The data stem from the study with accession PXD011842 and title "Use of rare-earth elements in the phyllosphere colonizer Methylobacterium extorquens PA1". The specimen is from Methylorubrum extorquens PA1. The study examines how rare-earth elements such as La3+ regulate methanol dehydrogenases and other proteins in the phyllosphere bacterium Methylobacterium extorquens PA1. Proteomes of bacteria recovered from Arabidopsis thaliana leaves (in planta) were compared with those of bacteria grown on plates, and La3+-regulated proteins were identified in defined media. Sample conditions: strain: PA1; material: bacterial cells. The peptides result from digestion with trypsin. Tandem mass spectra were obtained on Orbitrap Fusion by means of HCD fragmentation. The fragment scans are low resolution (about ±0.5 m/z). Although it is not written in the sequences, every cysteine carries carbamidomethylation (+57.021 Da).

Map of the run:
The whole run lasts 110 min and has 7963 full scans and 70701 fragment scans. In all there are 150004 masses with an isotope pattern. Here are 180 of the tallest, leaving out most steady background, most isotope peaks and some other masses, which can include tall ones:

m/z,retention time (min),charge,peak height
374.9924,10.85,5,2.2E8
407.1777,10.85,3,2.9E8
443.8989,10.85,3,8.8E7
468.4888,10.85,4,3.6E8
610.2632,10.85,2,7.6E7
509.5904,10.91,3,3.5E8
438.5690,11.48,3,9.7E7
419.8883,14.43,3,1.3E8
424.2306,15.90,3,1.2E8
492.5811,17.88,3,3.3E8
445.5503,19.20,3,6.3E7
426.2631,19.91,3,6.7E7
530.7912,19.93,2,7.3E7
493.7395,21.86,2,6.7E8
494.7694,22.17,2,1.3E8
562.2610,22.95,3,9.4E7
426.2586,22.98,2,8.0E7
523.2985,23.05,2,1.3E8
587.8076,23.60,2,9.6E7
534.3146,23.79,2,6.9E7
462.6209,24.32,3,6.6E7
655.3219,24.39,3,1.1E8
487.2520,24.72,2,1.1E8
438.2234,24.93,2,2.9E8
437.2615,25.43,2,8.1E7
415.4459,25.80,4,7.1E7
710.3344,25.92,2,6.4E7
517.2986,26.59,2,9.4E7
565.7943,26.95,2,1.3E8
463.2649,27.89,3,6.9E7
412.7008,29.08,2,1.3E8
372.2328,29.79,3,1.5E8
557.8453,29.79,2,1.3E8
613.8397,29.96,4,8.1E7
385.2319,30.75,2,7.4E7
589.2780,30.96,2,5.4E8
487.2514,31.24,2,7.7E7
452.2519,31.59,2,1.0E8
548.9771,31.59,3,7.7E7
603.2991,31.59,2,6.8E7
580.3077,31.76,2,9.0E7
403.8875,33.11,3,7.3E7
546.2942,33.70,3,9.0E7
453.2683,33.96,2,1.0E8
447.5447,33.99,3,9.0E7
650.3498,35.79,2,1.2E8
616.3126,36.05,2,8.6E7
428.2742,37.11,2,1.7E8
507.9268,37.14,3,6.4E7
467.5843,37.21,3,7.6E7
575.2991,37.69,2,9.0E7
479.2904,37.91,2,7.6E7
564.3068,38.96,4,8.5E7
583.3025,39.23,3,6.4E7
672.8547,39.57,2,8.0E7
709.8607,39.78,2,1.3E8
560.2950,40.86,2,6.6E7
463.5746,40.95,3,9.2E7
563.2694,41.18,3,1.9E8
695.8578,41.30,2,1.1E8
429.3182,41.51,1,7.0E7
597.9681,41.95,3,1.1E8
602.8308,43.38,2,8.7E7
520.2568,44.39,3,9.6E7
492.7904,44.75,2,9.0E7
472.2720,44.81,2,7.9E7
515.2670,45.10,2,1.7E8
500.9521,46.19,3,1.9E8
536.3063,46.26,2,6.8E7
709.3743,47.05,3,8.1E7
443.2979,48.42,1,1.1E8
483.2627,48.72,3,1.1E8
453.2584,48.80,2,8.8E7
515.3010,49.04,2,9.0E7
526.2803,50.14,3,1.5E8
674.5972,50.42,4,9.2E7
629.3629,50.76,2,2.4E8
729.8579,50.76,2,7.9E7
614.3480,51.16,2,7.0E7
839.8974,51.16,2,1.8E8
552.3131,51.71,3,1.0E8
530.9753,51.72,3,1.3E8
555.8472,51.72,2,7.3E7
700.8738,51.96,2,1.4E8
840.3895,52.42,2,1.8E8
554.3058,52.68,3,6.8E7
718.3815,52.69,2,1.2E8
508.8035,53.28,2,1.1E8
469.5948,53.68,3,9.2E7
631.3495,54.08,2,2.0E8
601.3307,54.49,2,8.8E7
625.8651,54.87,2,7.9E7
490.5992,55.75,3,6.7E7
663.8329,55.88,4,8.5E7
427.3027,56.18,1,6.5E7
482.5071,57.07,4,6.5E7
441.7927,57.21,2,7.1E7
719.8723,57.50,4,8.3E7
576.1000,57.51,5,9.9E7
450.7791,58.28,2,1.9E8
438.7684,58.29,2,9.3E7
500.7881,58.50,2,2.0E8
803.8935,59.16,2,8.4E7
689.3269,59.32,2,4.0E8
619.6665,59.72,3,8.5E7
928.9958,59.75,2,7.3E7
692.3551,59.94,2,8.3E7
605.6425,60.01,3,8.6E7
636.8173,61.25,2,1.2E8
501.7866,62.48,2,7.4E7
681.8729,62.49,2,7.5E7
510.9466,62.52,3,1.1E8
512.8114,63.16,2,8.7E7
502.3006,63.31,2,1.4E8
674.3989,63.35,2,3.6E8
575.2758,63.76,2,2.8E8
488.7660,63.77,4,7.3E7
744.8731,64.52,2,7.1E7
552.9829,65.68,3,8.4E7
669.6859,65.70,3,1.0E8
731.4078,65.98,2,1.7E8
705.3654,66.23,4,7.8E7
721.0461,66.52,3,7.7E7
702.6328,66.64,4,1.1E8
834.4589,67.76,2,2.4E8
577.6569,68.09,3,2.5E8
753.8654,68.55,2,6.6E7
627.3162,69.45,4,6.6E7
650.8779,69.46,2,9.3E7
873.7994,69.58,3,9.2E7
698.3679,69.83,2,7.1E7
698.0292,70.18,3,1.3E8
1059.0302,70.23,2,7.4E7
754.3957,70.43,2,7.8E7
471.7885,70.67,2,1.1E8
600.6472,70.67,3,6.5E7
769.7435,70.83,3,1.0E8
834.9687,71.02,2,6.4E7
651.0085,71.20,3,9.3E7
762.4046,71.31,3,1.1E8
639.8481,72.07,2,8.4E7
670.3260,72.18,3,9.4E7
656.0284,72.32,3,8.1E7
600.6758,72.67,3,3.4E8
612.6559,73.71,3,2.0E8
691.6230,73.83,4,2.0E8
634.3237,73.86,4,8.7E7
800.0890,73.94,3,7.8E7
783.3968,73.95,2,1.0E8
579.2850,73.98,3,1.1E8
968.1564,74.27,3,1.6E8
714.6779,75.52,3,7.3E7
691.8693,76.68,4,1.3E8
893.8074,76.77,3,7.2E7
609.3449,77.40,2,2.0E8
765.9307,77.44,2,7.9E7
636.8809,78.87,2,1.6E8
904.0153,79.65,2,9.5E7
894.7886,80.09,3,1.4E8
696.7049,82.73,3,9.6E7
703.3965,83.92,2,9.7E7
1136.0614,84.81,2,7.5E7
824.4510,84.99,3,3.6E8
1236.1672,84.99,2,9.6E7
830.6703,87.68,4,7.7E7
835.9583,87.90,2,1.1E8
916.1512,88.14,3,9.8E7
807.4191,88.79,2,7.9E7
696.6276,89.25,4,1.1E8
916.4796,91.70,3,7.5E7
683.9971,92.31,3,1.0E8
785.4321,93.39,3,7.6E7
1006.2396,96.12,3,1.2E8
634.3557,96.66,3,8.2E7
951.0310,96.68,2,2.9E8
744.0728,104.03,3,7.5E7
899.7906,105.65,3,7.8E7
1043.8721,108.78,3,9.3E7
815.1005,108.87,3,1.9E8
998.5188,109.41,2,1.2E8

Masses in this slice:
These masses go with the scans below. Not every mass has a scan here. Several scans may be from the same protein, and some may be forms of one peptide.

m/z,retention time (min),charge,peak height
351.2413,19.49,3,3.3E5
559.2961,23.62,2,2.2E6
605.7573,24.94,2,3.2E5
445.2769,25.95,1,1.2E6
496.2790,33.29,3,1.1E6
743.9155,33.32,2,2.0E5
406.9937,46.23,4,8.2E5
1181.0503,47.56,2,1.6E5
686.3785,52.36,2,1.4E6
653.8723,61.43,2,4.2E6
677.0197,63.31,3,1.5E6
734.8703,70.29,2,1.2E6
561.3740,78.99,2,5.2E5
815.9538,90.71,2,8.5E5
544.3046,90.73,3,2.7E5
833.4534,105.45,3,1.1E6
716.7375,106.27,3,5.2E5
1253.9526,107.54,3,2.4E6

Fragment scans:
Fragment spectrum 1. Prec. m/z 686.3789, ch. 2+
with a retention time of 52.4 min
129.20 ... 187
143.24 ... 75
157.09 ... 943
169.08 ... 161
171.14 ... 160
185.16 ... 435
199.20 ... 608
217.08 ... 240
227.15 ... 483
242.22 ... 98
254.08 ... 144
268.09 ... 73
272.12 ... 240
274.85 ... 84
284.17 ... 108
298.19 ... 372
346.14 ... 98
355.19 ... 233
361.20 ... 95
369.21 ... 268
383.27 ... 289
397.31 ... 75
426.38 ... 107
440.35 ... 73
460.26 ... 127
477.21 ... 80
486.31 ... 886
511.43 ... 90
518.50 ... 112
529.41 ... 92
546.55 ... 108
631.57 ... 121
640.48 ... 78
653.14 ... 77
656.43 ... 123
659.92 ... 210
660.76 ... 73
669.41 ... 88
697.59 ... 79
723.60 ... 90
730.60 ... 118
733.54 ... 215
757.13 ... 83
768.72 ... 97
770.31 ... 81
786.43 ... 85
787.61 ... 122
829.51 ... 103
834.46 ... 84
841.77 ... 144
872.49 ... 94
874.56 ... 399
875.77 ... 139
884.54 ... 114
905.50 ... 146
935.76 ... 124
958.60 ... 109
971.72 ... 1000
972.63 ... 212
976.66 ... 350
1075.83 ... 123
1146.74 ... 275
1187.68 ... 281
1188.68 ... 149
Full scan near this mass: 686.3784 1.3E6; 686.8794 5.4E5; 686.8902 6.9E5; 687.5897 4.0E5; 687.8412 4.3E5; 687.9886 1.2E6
Labelled peaks:
- 346.14: y4
- 730.60: y8
- 787.61: y9
- 874.56: y10
- 971.72: y11
- 486.31: y11++
- 1187.68: y13
- 185.16: b2
- 272.12: b3
- 129.20: y1-H2O
- 529.41: y6-NH3
- 477.21: y11-H2O++
- 383.27: b4-H2O
- 157.09: a2
- 972.63: y11 isotope
- 1188.68: y13 isotope
Possible peptides:
- AISEPSGALSLAGAK | 99%

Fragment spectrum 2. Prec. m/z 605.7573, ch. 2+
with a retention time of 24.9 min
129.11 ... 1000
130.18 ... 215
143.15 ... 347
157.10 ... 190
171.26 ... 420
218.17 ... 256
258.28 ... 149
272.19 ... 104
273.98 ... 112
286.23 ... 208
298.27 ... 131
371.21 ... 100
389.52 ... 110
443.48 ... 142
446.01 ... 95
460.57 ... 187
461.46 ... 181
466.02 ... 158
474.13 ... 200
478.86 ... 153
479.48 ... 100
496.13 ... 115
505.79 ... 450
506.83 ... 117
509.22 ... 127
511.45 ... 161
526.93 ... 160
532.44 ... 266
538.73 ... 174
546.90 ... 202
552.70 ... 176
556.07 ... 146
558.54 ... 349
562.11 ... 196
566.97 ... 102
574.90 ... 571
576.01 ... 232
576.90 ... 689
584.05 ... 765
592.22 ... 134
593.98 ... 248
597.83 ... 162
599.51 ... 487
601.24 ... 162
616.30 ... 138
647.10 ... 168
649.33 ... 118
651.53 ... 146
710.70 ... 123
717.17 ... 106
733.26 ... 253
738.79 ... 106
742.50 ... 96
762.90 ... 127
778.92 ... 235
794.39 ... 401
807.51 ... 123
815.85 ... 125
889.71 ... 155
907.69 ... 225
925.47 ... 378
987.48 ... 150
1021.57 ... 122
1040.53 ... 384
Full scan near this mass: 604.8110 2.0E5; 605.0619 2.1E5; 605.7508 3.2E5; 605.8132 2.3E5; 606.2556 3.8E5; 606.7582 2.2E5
Labelled peaks:
- 218.17: y2
- 592.22: y5
- 794.39: y7
- 925.47: y8
- 1040.53: y9
- 171.26: b2
- 286.23: b3
- 129.11: y1-H2O
- 601.24: b6-H2O
- 143.15: a2
- 258.28: a3
Possible peptides:
- VADMSDNEMAK | 99%

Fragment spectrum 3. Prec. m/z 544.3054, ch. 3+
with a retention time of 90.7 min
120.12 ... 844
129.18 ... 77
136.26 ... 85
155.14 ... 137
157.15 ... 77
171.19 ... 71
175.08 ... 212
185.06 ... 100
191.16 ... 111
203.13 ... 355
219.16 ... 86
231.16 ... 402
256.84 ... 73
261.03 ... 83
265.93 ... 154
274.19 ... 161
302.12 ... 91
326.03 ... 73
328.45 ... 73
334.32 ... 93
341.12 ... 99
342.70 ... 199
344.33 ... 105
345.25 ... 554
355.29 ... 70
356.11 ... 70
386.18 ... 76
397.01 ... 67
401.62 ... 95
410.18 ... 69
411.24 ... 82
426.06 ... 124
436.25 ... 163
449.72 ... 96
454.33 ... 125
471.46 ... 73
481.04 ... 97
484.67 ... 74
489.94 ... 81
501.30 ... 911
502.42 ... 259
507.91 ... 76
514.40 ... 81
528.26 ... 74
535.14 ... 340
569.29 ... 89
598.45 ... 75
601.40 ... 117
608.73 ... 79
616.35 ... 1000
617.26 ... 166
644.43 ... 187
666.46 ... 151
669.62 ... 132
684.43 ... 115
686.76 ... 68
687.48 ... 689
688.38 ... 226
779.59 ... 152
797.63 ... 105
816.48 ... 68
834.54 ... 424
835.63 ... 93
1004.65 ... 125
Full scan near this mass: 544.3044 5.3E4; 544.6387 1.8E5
Labelled peaks:
- 175.08: y1
- 274.19: y2
- 345.25: y3
- 501.30: y5
- 616.35: y6
- 687.48: y7
- 834.54: y8
- 1004.65: y10
- 231.16: b2
- 528.26: b5
- 684.43: b7
- 797.63: b8
- 157.15: y1-H2O
- 598.45: y6-H2O
- 816.48: y8-H2O
- 666.46: b7-H2O
- 203.13: a2
- 344.33: y7++ or b3
- 120.12: immonium F
- 502.42: y5 isotope
- 617.26: y6 isotope
- 688.38: y7 isotope
- 835.63: y8 isotope
Possible peptides:
- VMLPSVGLFADGVAVR | 99%

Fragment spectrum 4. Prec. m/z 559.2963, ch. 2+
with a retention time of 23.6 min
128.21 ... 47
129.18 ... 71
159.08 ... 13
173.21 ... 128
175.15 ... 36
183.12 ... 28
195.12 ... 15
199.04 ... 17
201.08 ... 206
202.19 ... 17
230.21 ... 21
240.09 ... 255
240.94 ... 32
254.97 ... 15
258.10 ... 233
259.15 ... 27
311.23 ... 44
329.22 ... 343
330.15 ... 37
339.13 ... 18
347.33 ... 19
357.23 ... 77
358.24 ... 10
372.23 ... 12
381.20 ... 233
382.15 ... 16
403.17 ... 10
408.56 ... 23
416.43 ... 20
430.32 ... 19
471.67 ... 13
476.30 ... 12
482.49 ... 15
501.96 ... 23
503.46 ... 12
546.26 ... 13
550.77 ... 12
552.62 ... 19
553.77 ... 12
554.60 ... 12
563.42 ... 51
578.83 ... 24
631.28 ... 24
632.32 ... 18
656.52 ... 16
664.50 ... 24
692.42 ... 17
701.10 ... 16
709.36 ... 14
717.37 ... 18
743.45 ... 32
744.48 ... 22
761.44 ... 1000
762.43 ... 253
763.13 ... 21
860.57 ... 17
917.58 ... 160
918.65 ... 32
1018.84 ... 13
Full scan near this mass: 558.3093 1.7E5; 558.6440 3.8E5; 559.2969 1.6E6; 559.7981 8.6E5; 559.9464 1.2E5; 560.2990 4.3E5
Labelled peaks:
- 175.15: y1
- 563.42: y5
- 664.50: y6
- 761.44: y7
- 381.20: y7++
- 917.58: y9
- 201.08: b2
- 258.10: b3
- 357.23: b4
- 183.12: b2-H2O
- 240.09: b3-H2O
- 173.21: a2
- 230.21: a3
- 329.22: a4 or y3-H2O
- 358.24: b4 isotope
- 762.43: y7 isotope
- 918.65: y9 isotope
Possible peptides:
- VTGVPTSEATR | 99%

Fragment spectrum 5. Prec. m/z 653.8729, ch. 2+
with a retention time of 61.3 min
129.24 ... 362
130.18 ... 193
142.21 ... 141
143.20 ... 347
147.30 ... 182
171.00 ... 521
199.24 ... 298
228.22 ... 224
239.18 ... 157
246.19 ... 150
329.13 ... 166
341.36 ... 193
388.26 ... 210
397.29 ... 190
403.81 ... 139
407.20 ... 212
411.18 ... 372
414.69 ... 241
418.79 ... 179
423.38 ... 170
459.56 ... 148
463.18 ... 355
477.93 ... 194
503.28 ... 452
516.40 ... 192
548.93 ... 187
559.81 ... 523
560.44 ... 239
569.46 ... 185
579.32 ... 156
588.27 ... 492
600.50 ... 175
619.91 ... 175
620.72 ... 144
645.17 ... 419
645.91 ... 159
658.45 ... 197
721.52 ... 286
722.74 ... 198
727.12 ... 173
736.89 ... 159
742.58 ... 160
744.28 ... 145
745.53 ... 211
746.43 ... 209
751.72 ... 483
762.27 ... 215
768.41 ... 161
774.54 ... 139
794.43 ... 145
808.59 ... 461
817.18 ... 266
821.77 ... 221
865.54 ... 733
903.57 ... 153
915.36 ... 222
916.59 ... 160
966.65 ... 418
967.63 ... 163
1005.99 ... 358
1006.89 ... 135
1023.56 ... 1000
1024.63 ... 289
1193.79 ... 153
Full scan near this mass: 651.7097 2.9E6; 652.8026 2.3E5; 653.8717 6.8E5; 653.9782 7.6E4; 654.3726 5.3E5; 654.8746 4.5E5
Labelled peaks:
- 147.30: y1
- 407.20: y3
- 721.52: y7
- 808.59: y8
- 865.54: y9
- 966.65: y10
- 1023.56: y11
- 1193.79: y13
- 171.00: b2
- 341.36: b4
- 129.24: y1-H2O
- 143.20: a2
- 645.17: parent-H2O++
- 967.63: y10 isotope
- 1024.63: y11 isotope
Possible peptides:
- LGIGTGSTAAAFIK | 99%

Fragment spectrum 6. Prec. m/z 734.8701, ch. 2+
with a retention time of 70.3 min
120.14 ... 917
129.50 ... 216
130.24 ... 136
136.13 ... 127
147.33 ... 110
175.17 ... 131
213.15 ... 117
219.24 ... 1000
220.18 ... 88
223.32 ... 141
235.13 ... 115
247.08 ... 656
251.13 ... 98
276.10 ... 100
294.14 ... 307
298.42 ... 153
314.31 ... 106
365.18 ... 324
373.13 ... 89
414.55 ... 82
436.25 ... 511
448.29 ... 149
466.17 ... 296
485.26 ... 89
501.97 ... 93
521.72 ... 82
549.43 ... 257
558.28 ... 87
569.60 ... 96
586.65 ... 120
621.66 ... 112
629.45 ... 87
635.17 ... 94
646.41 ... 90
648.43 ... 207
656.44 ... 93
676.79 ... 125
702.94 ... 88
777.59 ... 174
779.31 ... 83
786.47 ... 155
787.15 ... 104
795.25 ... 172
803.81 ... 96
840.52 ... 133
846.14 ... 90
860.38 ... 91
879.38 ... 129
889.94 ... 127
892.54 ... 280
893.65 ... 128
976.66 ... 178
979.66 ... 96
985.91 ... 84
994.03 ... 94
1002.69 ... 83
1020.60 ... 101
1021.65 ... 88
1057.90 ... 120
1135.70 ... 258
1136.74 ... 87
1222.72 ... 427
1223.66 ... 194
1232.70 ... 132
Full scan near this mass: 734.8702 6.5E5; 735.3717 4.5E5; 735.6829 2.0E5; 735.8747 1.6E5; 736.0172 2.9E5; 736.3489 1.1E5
Labelled peaks:
- 147.33: y1
- 294.14: y2
- 365.18: y3
- 436.25: y4
- 549.43: y5
- 648.43: y6
- 777.59: y7
- 892.54: y8
- 1020.60: y9
- 1135.70: y10
- 1222.72: y11
- 247.08: b2
- 219.24: a2
- 120.14: immonium F
- 893.65: y8 isotope
- 1136.74: y10 isotope
- 1223.66: y11 isotope
Possible peptides:
- VFSDQDEVIAAFK | 99%

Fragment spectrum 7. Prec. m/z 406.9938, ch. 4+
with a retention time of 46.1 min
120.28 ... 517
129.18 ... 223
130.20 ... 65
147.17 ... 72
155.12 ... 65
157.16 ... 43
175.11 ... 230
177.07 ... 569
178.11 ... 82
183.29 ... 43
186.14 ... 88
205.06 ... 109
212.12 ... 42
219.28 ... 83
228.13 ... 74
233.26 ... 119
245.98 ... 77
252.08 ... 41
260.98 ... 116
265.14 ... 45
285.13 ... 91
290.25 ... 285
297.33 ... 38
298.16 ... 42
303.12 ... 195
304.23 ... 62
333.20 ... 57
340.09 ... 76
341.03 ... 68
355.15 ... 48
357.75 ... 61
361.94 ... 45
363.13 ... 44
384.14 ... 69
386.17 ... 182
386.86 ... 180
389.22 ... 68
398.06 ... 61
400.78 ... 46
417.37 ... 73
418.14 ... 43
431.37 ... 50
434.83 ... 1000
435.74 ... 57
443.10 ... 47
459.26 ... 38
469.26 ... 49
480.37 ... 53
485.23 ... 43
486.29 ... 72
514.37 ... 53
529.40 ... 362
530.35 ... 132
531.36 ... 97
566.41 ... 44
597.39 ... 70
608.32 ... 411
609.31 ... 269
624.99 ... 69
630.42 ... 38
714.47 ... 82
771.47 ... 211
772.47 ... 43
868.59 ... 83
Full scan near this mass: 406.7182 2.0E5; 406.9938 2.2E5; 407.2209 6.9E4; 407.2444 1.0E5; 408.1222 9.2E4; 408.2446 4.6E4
Labelled peaks:
- 175.11: y1
- 303.12: y2
- 529.40: y4
- 714.47: y6
- 357.75: y6++
- 771.47: y7
- 386.17: y7++
- 868.59: y8
- 434.83: y8++
- 290.25: y8+++
- 417.37: b4
- 597.39: b12++
- 157.16: y1-H2O
- 285.13: y2-H2O
- 233.26: a2
- 120.28: immonium F
- 772.47: y7 isotope
Possible peptides:
- IFVGINLPGGKPEKR | 99%

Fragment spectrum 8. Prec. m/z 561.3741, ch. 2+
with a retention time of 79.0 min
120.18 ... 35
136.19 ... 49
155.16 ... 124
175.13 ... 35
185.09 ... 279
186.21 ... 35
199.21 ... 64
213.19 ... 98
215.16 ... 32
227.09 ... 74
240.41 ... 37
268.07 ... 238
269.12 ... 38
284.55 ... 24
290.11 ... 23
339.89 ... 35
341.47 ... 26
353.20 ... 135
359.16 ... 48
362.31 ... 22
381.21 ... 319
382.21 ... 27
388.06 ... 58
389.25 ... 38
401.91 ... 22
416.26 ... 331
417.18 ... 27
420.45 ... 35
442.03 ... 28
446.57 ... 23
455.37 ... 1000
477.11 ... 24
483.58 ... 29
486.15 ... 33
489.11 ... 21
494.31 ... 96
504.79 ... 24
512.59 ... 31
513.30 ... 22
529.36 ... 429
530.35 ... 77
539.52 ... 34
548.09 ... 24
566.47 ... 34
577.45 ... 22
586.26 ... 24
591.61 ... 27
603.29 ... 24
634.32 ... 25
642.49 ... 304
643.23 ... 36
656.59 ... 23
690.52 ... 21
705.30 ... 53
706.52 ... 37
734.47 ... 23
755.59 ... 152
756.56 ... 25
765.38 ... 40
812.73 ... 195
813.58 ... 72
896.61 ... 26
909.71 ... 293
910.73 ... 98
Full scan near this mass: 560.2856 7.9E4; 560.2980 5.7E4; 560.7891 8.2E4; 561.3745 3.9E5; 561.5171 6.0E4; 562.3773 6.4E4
Labelled peaks:
- 175.13: y1
- 416.26: y4
- 529.36: y5
- 642.49: y6
- 755.59: y7
- 812.73: y8
- 909.71: y9
- 455.37: y9++
- 213.19: b2
- 185.09: a2
- 417.18: y4 isotope
- 530.35: y5 isotope
- 756.56: y7 isotope
- 813.58: y8 isotope
- 910.73: y9 isotope
Possible peptides:
- IVPGLIIGALR | 99%

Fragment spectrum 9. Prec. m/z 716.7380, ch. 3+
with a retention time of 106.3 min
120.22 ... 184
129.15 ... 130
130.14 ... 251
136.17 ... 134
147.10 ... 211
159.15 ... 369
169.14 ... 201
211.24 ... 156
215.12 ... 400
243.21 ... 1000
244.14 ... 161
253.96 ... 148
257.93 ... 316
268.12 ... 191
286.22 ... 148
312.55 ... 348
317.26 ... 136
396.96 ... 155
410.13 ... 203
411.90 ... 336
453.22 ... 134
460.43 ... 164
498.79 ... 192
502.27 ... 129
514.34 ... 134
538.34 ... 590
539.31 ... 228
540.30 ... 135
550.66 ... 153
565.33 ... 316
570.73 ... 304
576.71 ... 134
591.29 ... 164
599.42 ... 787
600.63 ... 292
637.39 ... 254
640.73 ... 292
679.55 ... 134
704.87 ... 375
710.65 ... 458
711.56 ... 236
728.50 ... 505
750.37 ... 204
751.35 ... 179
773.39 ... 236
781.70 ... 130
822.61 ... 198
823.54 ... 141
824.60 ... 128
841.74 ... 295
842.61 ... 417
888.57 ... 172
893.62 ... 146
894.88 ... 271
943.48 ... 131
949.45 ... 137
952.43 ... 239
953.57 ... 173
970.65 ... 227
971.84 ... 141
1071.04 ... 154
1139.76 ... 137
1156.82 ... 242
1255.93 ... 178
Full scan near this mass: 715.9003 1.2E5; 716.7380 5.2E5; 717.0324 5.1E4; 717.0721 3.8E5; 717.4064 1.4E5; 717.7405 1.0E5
Labelled peaks: none
Possible peptides: unknown

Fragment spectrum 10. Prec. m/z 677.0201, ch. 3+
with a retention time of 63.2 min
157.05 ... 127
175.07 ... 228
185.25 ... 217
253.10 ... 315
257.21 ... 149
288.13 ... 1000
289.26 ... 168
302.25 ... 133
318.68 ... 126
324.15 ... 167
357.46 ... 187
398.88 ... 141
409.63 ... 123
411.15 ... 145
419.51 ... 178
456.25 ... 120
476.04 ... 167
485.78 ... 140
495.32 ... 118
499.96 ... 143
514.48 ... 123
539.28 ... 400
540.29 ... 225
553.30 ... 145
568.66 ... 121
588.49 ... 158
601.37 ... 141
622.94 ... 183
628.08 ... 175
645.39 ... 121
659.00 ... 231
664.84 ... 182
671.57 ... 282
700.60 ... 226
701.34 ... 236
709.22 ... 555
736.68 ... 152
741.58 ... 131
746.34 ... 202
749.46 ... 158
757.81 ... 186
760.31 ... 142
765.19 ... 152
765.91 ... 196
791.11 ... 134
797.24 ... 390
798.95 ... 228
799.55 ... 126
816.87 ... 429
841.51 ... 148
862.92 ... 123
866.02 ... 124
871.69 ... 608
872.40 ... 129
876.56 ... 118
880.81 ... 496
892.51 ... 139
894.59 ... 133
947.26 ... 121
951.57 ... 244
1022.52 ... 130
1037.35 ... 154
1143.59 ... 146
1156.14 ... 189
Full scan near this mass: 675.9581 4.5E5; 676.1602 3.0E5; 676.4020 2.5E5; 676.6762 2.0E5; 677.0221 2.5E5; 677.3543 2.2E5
Labelled peaks:
- 175.07: y1
- 288.13: y2
- 700.60: y6
- 419.51: y7++
- 894.59: y8
- 951.57: y9
- 746.34: y14++
- 253.10: b2
- 324.15: b3
- 411.15: b4
- 539.28: b6
- 318.68: b7++
- 749.46: b8
- 568.66: b12++
- 871.69: b18++
- 876.56: y8-H2O
Possible peptides:
- HDASGAPLLTDGGHAILDLR | 99%

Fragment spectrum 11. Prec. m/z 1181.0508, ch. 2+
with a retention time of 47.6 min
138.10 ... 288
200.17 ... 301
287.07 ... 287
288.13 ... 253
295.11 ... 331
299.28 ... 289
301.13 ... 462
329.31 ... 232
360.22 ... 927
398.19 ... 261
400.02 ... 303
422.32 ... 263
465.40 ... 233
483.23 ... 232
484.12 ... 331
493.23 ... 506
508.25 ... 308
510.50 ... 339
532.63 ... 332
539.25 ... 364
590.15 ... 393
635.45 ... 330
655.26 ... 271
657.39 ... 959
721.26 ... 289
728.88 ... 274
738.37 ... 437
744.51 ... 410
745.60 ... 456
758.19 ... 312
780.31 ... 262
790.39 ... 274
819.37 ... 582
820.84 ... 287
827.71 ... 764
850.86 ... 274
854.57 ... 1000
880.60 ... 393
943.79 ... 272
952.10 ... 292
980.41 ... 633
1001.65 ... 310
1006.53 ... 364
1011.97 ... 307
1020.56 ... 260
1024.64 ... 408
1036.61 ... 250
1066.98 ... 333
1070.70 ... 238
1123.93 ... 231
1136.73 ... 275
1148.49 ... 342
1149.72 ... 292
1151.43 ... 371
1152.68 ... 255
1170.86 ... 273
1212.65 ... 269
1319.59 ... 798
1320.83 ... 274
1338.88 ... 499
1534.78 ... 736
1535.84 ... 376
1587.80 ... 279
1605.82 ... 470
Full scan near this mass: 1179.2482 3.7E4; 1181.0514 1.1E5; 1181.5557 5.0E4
Labelled peaks:
- 360.22: y3
- 745.60: y7
- 1020.56: y9
- 1151.43: y10
- 1319.59: y12
- 1534.78: y15
- 1605.82: y16
- 1066.98: y22++
- 657.39: b7
- 827.71: b9
- 1587.80: y16-H2O
- 943.79: y19-H2O++
- 738.37: b8-H2O
- 1024.64: b12-H2O
- 329.31: a4
- 1535.84: y15 isotope
Possible peptides:
- EVGATAQVAGGTPAMCDGVTQGQR | 90%

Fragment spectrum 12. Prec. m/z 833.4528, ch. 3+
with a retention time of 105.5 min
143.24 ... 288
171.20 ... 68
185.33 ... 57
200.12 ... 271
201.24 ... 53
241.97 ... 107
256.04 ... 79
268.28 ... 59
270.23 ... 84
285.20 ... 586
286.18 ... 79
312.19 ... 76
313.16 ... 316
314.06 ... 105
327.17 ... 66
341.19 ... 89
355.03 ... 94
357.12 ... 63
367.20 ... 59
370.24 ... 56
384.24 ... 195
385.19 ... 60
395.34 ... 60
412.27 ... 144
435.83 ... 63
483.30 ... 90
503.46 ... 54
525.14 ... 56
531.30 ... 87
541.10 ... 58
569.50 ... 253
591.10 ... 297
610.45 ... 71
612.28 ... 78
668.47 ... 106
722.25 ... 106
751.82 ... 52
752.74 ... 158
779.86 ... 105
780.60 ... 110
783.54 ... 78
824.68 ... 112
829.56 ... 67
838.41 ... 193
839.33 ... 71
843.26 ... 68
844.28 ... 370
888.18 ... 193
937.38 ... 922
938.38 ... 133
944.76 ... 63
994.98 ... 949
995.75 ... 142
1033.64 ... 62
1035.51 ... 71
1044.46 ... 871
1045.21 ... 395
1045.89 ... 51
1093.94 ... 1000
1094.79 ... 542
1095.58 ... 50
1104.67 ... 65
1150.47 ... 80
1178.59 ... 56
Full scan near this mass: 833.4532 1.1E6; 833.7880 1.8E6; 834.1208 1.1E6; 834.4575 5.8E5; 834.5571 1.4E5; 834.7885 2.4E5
Labelled peaks:
- 569.50: y5
- 668.47: y6
- 824.68: y8
- 591.10: y11++
- 722.25: y13++
- 779.86: y14++
- 844.28: y15++
- 937.38: y16++
- 994.98: y17++
- 1044.46: y18++
- 1093.94: y19++
- 1150.47: y20++
- 1178.59: y21++
- 143.24: b2
- 200.12: b3
- 313.16: b4
- 412.27: b5
- 838.41: b15++
- 341.19: y3-H2O
- 483.30: a6
- 285.20: y5++ or a4
- 384.24: y7++ or a5
Possible peptides:
- AAGIVVDWEDFDRLSGVVPLIAR | 99%

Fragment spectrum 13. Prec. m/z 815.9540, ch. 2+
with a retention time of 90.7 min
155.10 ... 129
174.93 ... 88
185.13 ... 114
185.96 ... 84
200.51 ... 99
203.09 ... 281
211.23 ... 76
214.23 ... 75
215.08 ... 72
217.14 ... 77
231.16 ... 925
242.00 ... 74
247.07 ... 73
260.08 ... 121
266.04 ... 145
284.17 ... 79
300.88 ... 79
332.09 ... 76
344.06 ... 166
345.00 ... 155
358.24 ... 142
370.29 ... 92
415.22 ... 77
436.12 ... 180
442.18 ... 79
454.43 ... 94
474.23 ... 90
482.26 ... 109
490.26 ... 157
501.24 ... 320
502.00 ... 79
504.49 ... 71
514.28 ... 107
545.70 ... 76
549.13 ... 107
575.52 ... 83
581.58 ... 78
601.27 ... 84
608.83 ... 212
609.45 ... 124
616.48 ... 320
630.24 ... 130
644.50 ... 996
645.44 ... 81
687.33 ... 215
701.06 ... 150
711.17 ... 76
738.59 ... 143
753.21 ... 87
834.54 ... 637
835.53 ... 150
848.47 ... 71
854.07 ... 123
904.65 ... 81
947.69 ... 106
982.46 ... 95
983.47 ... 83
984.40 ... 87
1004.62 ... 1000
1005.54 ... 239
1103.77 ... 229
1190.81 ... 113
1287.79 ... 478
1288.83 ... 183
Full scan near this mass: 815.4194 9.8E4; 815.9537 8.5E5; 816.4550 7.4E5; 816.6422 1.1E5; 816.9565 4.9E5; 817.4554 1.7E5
The same neutral mass as scan 3, in a different charge state and at about the same time. Shared peaks include that scan's b2, y1, y5, y6, y7, y8 and y10.
Labelled peaks:
- 174.93: y1
- 501.24: y5
- 616.48: y6
- 687.33: y7
- 834.54: y8
- 947.69: y9
- 474.23: y9++
- 1004.62: y10
- 1103.77: y11
- 1190.81: y12
- 1287.79: y13
- 644.50: y13++
- 701.06: y14++
- 231.16: b2
- 344.06: b3
- 609.45: b6-H2O
- 203.09: a2
- 835.53: y8 isotope
- 1005.54: y10 isotope
- 1288.83: y13 isotope
Possible peptides:
- VMLPSVGLFADGVAVR | 99%

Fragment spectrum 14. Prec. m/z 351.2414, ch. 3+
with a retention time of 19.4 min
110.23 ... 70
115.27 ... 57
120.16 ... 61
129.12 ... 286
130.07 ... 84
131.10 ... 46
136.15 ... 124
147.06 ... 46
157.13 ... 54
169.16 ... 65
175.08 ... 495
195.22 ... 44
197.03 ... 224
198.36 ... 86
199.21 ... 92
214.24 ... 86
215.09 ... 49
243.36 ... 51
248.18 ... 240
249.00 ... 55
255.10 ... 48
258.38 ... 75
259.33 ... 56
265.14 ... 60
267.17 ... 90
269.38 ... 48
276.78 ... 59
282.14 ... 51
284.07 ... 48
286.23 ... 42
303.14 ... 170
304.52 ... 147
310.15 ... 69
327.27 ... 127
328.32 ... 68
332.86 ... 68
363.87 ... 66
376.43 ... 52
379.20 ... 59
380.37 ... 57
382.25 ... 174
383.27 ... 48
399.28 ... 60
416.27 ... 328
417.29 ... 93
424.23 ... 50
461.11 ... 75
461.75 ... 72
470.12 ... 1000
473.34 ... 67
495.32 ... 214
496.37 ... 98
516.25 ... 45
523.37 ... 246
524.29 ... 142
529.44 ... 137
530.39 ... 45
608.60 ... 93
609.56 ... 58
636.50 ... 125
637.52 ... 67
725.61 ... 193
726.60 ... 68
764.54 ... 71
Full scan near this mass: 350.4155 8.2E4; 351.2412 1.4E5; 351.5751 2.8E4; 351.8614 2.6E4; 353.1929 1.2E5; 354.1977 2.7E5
Labelled peaks:
- 175.08: y1
- 303.14: y2
- 416.27: y3
- 529.44: y4
- 725.61: y6
- 470.12: y8++
- 327.27: b3
- 424.23: b4
- 523.37: b5
- 636.50: b6
- 157.13: y1-H2O
- 286.23: y2-NH3
- 399.28: y3-NH3
- 417.29: y3 isotope
- 530.39: y4 isotope
- 637.52: b6 isotope
- 726.60: y6 isotope
Possible peptides:
- LGRPVLLKR | 99%

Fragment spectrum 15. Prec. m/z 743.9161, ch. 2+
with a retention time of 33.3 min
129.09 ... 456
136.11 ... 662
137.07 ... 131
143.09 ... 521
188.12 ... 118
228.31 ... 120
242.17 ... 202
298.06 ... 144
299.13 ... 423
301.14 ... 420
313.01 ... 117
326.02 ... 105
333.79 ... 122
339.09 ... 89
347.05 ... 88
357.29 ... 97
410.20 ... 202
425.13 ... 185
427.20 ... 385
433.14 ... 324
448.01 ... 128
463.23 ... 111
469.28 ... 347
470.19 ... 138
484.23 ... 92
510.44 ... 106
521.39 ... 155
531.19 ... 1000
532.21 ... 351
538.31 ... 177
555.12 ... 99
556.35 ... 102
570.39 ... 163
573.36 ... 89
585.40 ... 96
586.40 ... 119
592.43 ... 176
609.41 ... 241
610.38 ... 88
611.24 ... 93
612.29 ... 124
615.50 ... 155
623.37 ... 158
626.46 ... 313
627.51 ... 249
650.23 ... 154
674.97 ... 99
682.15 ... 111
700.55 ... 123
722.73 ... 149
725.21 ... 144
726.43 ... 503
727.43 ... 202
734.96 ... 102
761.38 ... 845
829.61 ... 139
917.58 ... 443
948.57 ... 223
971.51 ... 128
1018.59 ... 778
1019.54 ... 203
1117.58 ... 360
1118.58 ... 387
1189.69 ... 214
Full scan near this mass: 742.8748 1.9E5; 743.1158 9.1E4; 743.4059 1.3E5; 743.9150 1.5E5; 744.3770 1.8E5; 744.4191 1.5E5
Relative to scan 4, the neutral mass is about 369.24 Da heavier. Shared peaks include scan 4's y7 and y9. Shifted by that mass: that scan's b2 to 570.39 (b6 here), b4 to 726.43 (b8 here).
Labelled peaks:
- 761.38: y7
- 917.58: y9
- 1018.59: y10
- 1117.58: y11
- 623.37: y12++
- 129.09: b2
- 242.17: b3
- 469.28: b5
- 570.39: b6
- 726.43: b8
- 609.41: b7-H2O
- 734.96: parent-H2O++
- 470.19: b5 isotope
- 727.43: b8 isotope
- 1019.54: y10 isotope
Possible peptides:
- AGLKVTGVPTSEATR | 99%

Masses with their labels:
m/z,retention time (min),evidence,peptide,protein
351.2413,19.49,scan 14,LGRPVLLKR,ilvA
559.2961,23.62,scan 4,VTGVPTSEATR,rpiA
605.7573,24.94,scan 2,VADMSDNEMAK,ilvA
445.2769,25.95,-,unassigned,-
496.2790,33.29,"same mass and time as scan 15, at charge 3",AGLKVTGVPTSEATR,rpiA
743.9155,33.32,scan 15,AGLKVTGVPTSEATR,rpiA
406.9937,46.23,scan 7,IFVGINLPGGKPEKR,ilvA
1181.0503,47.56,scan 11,EVGATAQVAGGTPAMCDGVTQGQR,edd
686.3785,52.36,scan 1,AISEPSGALSLAGAK,ilvA
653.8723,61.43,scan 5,LGIGTGSTAAAFIK,rpiA
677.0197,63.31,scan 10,HDASGAPLLTDGGHAILDLR,rpiA
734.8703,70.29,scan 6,VFSDQDEVIAAFK,edd
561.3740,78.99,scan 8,IVPGLIIGALR,edd
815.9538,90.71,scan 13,VMLPSVGLFADGVAVR,ilvA
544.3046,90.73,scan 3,VMLPSVGLFADGVAVR,ilvA
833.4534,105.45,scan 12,AAGIVVDWEDFDRLSGVVPLIAR,edd
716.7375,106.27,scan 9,unassigned,-
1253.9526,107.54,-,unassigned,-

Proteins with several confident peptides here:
- Scans 1, 2, 3, 7, 13 and 14: 5 peptides of L-threonine dehydratase (ilvA, A0A2N9AQA7, Methylorubrum extorquens). These scans cover residues 72-80, 259-274, 312-326, 407-421 and 434-444 of its 550 residues.
- Scans 4, 5, 10 and 15: 4 peptides of Ribose-5-phosphate isomerase A (rpiA, A9W537, Methylorubrum extorquens). These scans cover residues 24-37, 45-59 and 166-185 of its 236 residues.
- Scans 6, 8, 11 and 12: 4 peptides of Phosphogluconate dehydratase (edd, A0A2N9AT83, Methylorubrum extorquens). These scans cover residues 99-122, 159-169, 315-337 and 454-466 of its 609 residues.